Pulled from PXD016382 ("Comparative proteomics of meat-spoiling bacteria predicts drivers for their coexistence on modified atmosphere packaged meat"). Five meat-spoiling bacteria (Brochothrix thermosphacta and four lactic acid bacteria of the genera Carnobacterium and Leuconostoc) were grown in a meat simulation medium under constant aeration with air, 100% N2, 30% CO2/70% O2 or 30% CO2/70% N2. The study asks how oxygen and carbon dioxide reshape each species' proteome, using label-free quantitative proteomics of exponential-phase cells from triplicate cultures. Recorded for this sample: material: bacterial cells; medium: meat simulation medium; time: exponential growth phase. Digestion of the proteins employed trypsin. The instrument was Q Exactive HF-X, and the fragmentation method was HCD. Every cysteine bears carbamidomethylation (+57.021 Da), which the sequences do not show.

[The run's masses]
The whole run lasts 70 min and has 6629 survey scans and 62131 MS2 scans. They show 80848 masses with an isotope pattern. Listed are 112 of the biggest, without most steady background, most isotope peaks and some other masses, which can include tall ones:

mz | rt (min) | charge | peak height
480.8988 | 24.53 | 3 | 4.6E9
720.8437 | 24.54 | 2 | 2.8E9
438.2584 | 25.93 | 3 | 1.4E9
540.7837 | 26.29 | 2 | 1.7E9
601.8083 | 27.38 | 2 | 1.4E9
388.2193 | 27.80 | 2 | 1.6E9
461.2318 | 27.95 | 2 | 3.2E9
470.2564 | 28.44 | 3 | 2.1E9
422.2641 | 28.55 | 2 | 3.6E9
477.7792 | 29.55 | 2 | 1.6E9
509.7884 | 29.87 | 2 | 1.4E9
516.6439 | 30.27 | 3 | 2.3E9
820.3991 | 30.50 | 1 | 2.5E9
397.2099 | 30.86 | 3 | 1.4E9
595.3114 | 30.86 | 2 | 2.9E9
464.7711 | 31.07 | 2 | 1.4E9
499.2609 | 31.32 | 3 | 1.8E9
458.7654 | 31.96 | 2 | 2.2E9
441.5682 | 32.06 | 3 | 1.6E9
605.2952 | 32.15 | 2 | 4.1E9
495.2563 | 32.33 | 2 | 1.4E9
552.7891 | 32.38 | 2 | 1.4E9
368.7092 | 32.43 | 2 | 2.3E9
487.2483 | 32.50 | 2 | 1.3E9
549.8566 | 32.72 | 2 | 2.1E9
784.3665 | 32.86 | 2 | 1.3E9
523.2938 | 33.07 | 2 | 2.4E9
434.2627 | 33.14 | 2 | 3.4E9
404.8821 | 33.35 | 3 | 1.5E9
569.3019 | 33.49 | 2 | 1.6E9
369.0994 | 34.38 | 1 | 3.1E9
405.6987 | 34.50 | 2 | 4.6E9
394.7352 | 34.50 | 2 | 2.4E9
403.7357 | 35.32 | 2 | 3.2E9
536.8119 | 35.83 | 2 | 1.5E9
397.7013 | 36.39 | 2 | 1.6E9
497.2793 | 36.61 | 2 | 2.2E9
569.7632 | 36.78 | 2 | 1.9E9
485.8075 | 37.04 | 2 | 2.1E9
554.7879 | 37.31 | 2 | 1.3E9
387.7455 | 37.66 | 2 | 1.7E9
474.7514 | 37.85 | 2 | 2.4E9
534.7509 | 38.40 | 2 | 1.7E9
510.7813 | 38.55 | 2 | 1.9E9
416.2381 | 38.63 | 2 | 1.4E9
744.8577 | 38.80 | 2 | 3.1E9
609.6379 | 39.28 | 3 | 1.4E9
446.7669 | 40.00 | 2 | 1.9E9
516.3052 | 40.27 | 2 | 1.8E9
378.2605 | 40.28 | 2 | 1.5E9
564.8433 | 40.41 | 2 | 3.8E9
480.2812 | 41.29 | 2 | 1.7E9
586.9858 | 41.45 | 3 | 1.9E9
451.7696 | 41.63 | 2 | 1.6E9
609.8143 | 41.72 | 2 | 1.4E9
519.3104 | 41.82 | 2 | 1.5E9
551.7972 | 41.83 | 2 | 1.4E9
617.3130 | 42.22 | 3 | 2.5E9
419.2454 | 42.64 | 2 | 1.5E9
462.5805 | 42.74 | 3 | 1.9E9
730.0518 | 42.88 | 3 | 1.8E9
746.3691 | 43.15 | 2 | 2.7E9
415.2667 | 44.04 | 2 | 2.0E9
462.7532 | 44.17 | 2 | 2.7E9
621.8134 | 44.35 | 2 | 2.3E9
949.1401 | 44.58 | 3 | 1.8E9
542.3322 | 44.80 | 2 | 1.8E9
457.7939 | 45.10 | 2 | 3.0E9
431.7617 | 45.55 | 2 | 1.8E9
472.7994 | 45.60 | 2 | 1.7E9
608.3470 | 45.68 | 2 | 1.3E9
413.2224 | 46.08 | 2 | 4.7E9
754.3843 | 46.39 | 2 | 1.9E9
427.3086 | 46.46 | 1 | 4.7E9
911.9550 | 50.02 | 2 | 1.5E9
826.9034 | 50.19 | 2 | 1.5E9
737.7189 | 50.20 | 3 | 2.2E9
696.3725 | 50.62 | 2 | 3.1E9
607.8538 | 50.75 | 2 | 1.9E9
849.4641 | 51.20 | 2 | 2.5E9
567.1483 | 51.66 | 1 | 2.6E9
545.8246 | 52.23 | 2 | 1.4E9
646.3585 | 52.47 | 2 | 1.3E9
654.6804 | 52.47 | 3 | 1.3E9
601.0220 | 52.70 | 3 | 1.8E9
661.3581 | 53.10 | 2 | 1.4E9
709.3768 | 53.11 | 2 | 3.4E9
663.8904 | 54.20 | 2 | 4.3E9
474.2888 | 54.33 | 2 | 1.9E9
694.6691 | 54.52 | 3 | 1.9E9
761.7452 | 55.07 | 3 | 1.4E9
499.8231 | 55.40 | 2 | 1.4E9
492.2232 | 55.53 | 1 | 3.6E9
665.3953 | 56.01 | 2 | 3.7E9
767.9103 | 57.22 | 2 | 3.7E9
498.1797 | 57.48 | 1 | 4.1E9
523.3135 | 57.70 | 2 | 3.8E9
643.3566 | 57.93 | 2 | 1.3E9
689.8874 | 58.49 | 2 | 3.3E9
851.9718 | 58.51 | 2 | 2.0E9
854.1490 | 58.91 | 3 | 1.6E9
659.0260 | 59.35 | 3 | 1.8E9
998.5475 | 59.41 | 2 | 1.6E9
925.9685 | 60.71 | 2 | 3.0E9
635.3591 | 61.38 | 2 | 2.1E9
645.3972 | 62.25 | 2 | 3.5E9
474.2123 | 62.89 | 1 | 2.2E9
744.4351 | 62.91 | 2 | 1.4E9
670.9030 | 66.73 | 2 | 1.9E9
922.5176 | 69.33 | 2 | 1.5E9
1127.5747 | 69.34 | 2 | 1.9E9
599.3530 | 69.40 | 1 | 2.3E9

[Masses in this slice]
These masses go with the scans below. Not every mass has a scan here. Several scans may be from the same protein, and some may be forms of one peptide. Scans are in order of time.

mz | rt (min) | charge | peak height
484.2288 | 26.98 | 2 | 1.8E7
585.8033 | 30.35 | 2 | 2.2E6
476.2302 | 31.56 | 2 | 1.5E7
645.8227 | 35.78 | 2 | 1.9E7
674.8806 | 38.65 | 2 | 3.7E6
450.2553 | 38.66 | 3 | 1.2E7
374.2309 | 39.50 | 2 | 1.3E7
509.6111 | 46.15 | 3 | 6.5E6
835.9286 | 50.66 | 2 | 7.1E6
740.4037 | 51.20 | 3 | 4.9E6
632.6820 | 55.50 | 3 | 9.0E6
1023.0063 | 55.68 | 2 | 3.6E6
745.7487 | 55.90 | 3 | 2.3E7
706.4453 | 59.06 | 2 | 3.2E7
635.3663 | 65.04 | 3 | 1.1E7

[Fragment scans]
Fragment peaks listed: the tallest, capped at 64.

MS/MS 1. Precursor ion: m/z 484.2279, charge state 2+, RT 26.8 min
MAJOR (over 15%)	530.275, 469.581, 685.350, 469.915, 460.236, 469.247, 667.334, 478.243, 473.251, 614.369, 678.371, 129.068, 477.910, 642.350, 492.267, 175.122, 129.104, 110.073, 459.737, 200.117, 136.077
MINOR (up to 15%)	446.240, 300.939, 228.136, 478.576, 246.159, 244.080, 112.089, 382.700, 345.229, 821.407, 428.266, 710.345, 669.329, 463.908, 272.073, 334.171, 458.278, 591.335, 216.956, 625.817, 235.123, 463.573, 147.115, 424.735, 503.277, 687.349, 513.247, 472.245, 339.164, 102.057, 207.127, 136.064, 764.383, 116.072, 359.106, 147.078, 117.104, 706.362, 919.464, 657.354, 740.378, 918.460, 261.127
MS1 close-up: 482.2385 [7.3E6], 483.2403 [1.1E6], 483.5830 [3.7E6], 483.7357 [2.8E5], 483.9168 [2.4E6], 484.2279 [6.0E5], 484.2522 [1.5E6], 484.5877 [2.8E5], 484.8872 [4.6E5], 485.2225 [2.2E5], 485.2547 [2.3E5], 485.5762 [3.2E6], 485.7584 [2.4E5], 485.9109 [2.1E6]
Interpretation: ECSVM[Oxidation]VAR (fairly confident, 90%)
Protein: N5-carboxyaminoimidazole ribonucleotide synthase (purK, A0AAW9K4F7)
Explained peaks:
y_1 175.12
y_2 246.16
y_3 345.23
y_4 492.27
y_5 591.34
y_6 678.37
y_4-64 428.27
y_6-64 614.37
b_2-18 272.07
b_3-18 359.11
a_1 102.06
Imm-R-17 112.09

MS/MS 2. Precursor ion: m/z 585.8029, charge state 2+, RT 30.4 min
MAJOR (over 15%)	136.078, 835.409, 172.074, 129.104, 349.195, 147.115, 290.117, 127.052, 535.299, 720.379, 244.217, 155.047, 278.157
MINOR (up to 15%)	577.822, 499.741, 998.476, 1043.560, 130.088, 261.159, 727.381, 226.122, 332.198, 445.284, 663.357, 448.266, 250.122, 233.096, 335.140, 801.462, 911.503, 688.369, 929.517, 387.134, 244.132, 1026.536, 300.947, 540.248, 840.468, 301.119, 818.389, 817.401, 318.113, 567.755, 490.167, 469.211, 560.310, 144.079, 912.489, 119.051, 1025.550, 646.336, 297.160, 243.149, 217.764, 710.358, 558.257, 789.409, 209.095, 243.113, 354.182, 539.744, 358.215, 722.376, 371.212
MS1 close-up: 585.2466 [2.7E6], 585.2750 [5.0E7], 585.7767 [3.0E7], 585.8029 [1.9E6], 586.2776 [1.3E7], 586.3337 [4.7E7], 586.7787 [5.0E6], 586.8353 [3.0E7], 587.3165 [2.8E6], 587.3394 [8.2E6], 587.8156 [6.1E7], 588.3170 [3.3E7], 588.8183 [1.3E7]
Interpretation: KDYGDFIANK (leaning, 80%)
Protein: Helix-turn-helix transcriptional regulator (RAK27_10430, A0AAW9K4F2), if the peptide is right
Explained peaks:
y_1 147.12
y_2 261.16
y_3 332.20
y_4 445.28
b_2 244.13
y_1-18 129.10
y_1-17 130.09
y_2-18 243.15
b_2-18 226.12
Imm-Y 136.08

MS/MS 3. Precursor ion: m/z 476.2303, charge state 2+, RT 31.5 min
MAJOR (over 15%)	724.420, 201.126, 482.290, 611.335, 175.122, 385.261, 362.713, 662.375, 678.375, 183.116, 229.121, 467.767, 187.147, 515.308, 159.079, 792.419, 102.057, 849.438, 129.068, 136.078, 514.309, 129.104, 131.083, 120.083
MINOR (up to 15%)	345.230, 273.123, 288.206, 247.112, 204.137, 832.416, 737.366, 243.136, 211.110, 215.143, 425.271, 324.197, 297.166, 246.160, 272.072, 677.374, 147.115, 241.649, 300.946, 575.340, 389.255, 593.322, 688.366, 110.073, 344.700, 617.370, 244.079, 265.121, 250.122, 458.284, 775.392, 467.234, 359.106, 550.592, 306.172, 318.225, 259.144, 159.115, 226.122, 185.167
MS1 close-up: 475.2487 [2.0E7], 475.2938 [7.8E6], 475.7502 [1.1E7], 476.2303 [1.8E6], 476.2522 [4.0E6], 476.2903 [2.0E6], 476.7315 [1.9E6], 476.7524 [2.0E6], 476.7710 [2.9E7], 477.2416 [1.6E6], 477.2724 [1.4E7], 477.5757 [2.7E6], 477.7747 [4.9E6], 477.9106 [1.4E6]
Against scan 1, the neutral mass is about 16.00 Da lighter. Shared peaks include that scan's y_1, y_2 and y_3. Moved by the same mass: scan 1's y_5 to 575.34, y_6 to 662.38.
Interpretation: ECSVMVAR (fairly confident, 90%)
Protein: N5-carboxyaminoimidazole ribonucleotide synthase (purK, A0AAW9K4F7)
Explained peaks:
y_1 175.12
y_2 246.16
y_3 345.23
y_5 575.34
y_6 662.38
b_2-18 272.07
b_3-18 359.11
a_1 102.06
Another precursor seems to contribute: TGNYEPIR, 2+, precursor 475.25. Ions: b_2 159.08, b_3 273.12, y_2 288.21, y_3 385.26, y_4 514.31, y_5 677.37

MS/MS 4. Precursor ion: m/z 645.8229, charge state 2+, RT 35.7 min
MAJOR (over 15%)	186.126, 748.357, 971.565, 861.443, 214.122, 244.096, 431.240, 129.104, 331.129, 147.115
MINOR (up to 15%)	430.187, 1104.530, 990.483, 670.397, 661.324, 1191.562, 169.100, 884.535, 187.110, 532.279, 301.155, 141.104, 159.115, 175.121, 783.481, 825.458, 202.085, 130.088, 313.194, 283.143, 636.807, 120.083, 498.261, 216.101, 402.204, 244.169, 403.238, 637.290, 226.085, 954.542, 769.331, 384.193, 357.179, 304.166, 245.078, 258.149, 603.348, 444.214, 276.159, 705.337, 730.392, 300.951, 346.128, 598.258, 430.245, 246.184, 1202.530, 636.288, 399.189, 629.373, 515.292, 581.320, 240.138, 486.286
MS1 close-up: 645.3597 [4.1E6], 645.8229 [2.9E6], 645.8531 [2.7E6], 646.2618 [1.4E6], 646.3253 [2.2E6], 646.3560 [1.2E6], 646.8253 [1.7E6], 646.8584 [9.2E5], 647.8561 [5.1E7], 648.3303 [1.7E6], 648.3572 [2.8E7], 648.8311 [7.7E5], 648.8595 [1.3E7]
Interpretation: VSNEISEEVER (confident, 99%)
Protein: N5-carboxyaminoimidazole ribonucleotide synthase (purK, A0AAW9K4F7)
Explained peaks:
y_1 175.12
y_2 304.17
y_3 403.24
y_4 532.28
y_5 661.32
y_6 748.36
y_7 861.44
y_8 990.48
y_9 1104.53
y_10 1191.56
b_2 187.11
b_3 301.16
b_2-18 169.10
b_3-18 283.14
a_2 159.12
internal SNE 331.13
internal SEE 346.13
internal NEI 357.18
internal SNEI 444.21

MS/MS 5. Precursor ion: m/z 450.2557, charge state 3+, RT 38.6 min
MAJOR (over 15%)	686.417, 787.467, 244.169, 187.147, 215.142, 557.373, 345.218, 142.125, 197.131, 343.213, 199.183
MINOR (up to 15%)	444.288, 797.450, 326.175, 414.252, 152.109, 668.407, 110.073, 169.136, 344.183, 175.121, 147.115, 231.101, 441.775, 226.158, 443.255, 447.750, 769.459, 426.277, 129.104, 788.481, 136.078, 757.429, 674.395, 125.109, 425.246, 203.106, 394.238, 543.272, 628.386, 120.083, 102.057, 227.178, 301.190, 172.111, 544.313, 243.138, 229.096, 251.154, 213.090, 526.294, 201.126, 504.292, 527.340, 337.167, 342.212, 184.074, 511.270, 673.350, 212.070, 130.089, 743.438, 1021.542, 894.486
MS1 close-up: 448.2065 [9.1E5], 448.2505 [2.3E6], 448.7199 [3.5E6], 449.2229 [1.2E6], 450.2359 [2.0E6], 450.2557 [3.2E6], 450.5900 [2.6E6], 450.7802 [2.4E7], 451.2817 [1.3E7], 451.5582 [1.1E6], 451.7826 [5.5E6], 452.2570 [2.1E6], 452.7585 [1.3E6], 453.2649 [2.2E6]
Interpretation: NNILHETIAPAR (fairly confident, 90%)
Protein: N5-carboxyaminoimidazole ribonucleotide synthase (purK, A0AAW9K4F7)
Explained peaks:
y_1 175.12
y_3 343.21
y_3^2 172.11
y_4 414.25
y_5 527.34
y_6 628.39
y_7 757.43
y_8 894.49
y_8^2 447.75
y_9^2 504.29
b_2 229.10
b_2-17 212.07
Imm-E 102.06
Imm-H 110.07
Another precursor seems to contribute: LTELVTPK, 2+, precursor 450.78. Ions: y_1 147.12, b_2 215.14, y_2 244.17, y_3 345.22, y_4 444.29, y_5 557.37, y_6 686.42, y_7 787.47

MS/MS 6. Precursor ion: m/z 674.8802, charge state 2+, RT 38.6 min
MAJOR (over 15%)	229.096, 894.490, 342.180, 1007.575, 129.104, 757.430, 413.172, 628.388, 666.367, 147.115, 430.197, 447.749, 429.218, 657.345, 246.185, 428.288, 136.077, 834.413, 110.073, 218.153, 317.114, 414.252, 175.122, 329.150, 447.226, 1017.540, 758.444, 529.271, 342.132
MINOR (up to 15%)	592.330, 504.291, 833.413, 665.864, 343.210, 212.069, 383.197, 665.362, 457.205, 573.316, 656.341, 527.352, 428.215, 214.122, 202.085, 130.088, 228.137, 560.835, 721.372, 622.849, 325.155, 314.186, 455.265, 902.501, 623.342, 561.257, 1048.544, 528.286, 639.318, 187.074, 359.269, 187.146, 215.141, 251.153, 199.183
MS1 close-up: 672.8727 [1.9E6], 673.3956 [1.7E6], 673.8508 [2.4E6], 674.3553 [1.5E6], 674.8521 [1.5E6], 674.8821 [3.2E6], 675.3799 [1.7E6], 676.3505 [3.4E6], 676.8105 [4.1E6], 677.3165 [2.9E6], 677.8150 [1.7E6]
Same neutral mass as scan 5, at another charge and at about the same time. Recurring here: that scan's y_1, y_3, y_4, y_6, y_7, y_8, y_8^2 and y_9^2.
Interpretation: NNILHETIAPAR (confident, 99%)
Protein: N5-carboxyaminoimidazole ribonucleotide synthase (purK, A0AAW9K4F7)
Explained peaks:
y_1 175.12
y_3 343.21
y_4 414.25
y_6 628.39
y_7 757.43
y_8 894.49
y_8^2 447.75
y_9 1007.58
y_9^2 504.29
y_10^2 560.84
b_2 229.10
b_3 342.18
b_4 455.27
b_5 592.33
b_6 721.37
b_2-17 212.07
b_3-17 325.16
a_3 314.19
p-17^2 666.37
internal TI-28 187.15
internal TI 215.14
internal NI 228.14
internal LH 251.15
Imm-H 110.07

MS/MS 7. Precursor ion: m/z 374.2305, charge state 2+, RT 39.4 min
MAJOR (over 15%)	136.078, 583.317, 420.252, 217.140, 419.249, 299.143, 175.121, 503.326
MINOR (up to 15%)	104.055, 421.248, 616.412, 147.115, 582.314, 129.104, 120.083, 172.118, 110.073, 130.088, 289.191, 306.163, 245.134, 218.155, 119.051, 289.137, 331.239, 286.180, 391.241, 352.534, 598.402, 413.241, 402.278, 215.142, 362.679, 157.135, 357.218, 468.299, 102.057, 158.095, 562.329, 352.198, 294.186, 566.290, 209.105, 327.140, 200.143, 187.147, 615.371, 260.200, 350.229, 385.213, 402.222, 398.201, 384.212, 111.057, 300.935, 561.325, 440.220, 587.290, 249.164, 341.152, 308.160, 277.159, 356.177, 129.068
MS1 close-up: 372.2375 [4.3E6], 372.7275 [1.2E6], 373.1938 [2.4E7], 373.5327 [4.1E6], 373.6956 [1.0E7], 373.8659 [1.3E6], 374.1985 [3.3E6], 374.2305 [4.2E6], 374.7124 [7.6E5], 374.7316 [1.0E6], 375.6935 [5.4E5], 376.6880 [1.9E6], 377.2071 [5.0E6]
Interpretation: MLTLAAK (confident, 99%)
Protein: N5-carboxyaminoimidazole ribonucleotide synthase (purK, A0AAW9K4F7)
Explained peaks:
y_1 147.12
y_2 218.16
y_3 289.19
y_4 402.28
y_5 503.33
y_6 616.41
b_2 245.13
y_1-18 129.10
y_1-17 130.09
y_2-18 200.14
y_6-18 598.40
a_2 217.14
internal TLA 286.18
internal TLAA 357.22
Imm-M 104.06

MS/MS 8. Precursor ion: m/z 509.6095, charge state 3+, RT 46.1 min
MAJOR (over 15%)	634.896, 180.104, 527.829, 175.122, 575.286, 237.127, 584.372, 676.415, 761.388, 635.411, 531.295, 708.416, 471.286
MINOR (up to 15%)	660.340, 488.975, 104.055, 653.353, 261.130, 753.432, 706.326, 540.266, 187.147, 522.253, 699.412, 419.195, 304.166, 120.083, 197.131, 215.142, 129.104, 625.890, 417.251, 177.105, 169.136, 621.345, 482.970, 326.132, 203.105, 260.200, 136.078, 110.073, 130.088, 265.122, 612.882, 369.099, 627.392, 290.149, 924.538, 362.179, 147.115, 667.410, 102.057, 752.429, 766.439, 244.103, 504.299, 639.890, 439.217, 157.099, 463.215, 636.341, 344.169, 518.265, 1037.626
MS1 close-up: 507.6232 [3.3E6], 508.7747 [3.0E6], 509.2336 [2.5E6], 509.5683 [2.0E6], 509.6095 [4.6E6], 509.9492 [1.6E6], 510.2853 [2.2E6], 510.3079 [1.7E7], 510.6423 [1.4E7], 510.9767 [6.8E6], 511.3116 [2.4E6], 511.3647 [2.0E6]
Interpretation: MGHITILTENIER (fairly confident, 90%)
Protein: N5-carboxyaminoimidazole ribonucleotide synthase (purK, A0AAW9K4F7)
Explained peaks:
y_1 175.12
y_2 304.17
y_3 417.25
y_4 531.30
y_5 660.34
y_6 761.39
b_3 326.13
b_4 439.22
b_5 540.27
b_6 653.35
b_7 766.44
b_5-18 522.25
Imm-E 102.06
Imm-M 104.06
Imm-H 110.07

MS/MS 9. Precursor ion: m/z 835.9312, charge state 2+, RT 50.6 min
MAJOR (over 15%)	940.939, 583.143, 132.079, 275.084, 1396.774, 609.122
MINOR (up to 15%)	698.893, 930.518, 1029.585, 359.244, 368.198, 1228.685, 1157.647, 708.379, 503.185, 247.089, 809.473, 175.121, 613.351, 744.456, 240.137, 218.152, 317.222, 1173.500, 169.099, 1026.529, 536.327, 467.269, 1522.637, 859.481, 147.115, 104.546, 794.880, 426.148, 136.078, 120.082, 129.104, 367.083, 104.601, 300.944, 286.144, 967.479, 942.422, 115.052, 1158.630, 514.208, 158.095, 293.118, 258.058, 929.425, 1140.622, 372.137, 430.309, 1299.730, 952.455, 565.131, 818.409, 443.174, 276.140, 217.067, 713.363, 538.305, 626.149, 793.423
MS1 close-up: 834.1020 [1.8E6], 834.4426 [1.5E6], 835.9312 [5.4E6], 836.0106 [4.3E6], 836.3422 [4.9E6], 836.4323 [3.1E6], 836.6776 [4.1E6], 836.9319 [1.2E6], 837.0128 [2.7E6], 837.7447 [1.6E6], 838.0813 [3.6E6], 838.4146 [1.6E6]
Interpretation: NCPAAQVADWQIVAK (confident, 99%)
Protein: N5-carboxyaminoimidazole ribonucleotide synthase (purK, A0AAW9K4F7)
Explained peaks:
y_1 147.12
y_2 218.15
y_3 317.22
y_4 430.31
y_6 744.46
y_7 859.48
y_8 930.52
y_9 1029.59
y_10 1157.65
y_11 1228.69
y_12 1299.73
y_13 1396.77
y_13^2 698.89
b_2 275.08
b_3 372.14
b_4 443.17
y_1-18 129.10
y_10-17 1140.62
b_2-17 258.06
b_4-17 426.15
a_2 247.09
internal PAA 240.14
internal VAD 286.14
internal PAAQ 368.20
internal PAAQV 467.27
internal PAAQVA 538.31

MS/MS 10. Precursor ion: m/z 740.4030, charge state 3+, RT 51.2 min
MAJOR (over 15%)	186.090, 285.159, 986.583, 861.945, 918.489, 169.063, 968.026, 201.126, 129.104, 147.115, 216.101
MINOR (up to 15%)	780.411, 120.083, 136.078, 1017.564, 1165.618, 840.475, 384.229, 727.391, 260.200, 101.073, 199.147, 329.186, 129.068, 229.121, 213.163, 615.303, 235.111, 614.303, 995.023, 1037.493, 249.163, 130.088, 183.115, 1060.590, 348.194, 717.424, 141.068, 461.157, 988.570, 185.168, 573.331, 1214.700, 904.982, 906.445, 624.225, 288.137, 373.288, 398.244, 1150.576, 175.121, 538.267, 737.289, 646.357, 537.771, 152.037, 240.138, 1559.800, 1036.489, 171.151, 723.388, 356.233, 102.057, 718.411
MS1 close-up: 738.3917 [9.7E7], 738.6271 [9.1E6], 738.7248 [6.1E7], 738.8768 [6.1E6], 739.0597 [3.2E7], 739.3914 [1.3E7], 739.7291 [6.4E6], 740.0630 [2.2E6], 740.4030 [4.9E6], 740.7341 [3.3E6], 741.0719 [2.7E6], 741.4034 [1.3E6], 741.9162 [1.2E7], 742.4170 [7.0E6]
Interpretation: GQVVLYSEEDIPKCEVLLK (confident, 99%)
Protein: N5-carboxyaminoimidazole ribonucleotide synthase (purK, A0AAW9K4F7)
Explained peaks:
y_1 147.12
y_2 260.20
y_3 373.29
y_8 986.58
y_10 1214.70
y_13^2 780.41
y_14^2 861.95
y_15^2 918.49
y_16^2 968.03
y_17^2 1017.56
b_2 186.09
b_3 285.16
b_4 384.23
y_1-18 129.10
y_1-17 130.09
b_2-17 169.06
a_4 356.23
internal VV-28 171.15
internal VL-28 185.17
internal VV 199.15
internal DI-28 201.13
internal VL 213.16
internal DI 229.12
internal SEED 461.16
internal PKCEV 614.30
internal PKCEVL 727.39
Imm-Q 101.07
Imm-E 102.06
Imm-Y 136.08

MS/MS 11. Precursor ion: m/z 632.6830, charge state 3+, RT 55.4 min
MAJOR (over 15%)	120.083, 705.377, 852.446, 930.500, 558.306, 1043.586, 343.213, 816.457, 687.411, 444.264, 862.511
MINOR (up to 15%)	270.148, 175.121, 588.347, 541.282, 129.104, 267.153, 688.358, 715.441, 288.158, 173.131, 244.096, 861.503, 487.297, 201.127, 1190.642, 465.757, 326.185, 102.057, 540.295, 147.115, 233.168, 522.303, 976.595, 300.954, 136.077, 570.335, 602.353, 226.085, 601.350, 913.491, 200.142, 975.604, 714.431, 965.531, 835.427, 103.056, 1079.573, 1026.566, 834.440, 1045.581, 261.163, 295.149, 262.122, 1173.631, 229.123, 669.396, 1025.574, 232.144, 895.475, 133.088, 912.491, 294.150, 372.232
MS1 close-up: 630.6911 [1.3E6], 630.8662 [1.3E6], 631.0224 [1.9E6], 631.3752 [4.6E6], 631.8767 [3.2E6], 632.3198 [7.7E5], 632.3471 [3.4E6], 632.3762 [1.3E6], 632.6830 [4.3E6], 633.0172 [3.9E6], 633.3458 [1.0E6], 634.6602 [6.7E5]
Interpretation: no reliable match

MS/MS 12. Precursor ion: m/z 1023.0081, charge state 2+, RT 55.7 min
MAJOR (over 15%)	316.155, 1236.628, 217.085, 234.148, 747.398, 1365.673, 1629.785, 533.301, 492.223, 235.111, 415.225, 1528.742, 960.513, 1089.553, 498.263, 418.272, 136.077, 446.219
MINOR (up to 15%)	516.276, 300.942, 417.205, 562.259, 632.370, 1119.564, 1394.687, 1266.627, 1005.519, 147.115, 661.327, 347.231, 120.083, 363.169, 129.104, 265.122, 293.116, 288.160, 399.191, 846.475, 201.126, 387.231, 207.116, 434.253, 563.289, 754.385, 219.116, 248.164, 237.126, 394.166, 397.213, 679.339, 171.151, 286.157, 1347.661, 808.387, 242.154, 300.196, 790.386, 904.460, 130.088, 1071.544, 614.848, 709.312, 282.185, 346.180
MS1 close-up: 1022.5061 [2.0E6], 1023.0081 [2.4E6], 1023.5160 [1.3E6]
Interpretation: TDVVTYEFENVDVDAISK as its M+1 isotope (confident, 99%)
Protein: N5-carboxyaminoimidazole ribonucleotide synthase (purK, A0AAW9K4F7)
Explained peaks:
y_1 147.12
y_2 234.15
y_3 347.23
y_4 418.27
y_5 533.30
y_6 632.37
y_7 747.40
y_8 846.48
y_9 960.51
y_10 1089.55
y_11 1236.63
y_12 1365.67
y_13 1528.74
y_14 1629.79
b_2 217.09
b_3 316.16
b_4 415.23
b_5 516.28
b_6 679.34
b_7 808.39
y_1-18 129.10
y_1-17 130.09
y_10-18 1071.54
y_12-18 1347.66
b_4-18 397.21
b_5-18 498.26
b_6-18 661.33
a_3 288.16
a_4 387.23
internal VT 201.13
internal TY-28 237.13
internal TY 265.12
internal VVT-18 282.19
internal YE 293.12
internal VVT 300.20
internal TYE 394.17
Imm-F 120.08
Imm-Y 136.08

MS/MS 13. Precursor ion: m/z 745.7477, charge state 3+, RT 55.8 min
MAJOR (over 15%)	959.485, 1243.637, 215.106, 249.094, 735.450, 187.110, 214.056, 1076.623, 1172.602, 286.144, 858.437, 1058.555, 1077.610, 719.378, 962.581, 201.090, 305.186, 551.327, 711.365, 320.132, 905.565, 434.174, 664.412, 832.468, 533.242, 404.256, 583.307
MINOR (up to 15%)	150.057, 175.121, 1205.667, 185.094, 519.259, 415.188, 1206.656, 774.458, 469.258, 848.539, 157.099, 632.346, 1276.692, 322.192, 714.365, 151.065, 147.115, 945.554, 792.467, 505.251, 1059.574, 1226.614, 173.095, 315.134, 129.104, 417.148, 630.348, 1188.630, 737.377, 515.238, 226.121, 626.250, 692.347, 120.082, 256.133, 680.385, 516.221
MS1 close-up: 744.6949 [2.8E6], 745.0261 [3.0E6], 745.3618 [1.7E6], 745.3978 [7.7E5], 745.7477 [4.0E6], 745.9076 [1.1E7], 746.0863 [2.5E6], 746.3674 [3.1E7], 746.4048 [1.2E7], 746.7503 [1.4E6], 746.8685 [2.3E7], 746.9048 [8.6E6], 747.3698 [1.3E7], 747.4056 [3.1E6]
Interpretation: IEHLVSLPQGSELLSITQDR (fairly confident, 90%)
Protein: N5-carboxyaminoimidazole ribonucleotide synthase (purK, A0AAW9K4F7)
Explained peaks:
y_1 175.12
y_4 519.26
y_5 632.35
y_6 719.38
y_7 832.47
y_8 945.55
b_7 792.47
b_7-18 774.46
Another precursor seems to contribute: TM[Oxidation]ANVTFQNFFR, 2+, precursor 746.37. Ions: b_2 249.09, b_3 320.13, y_2 322.19, b_4 434.17, b_5 533.24, y_4 583.31, y_5 711.37, y_6 858.44, y_7 959.49, y_8 1058.56, y_9 1172.60, y_10 1243.64

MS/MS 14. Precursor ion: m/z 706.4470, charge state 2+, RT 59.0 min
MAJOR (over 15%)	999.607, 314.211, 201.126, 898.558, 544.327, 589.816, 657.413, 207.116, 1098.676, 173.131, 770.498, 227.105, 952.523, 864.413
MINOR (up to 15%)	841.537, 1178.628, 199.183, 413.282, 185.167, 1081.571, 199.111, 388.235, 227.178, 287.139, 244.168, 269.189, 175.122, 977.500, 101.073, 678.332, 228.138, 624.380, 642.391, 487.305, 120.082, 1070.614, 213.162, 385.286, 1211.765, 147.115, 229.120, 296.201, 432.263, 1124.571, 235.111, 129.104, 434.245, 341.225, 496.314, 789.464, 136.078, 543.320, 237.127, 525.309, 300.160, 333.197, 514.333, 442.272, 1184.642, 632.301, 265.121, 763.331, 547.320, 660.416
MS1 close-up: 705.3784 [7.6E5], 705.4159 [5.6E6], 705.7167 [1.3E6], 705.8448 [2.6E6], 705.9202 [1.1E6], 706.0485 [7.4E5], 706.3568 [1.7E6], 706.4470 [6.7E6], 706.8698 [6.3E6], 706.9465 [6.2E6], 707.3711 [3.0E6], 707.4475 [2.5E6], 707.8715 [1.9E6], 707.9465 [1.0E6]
Interpretation: no reliable match

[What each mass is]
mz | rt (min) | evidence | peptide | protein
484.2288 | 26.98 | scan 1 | ECSVM[Oxidation]VAR | purK
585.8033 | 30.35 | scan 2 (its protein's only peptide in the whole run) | KDYGDFIANK (uncertain) | Helix-turn-helix transcriptional regulator (A0AAW9K4F2), if the peptide is right (rests on one peptide)
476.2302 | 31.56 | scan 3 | ECSVMVAR | purK
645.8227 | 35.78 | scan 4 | VSNEISEEVER | purK
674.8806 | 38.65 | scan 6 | NNILHETIAPAR | purK
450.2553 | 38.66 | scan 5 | NNILHETIAPAR | purK
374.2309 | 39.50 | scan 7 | MLTLAAK | purK
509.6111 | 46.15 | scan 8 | MGHITILTENIER | purK
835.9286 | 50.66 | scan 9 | NCPAAQVADWQIVAK | purK
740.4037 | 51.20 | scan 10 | GQVVLYSEEDIPKCEVLLK | purK
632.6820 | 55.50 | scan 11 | unlabelled | -
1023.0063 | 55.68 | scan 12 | TDVVTYEFENVDVDAISK as its M+1 isotope | purK
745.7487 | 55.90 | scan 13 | IEHLVSLPQGSELLSITQDR | purK
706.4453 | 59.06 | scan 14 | unlabelled | -
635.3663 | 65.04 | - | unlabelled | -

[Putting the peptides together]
- Scans 1, 3, 4, 5, 6, 7, 8, 9, 10, 12 and 13: 9 peptides of N5-carboxyaminoimidazole ribonucleotide synthase (purK, A0AAW9K4F7). These scans cover residues 22-28, 42-56, 70-107, 157-175, 190-197, 215-237 and 349-361 of its 373 residues.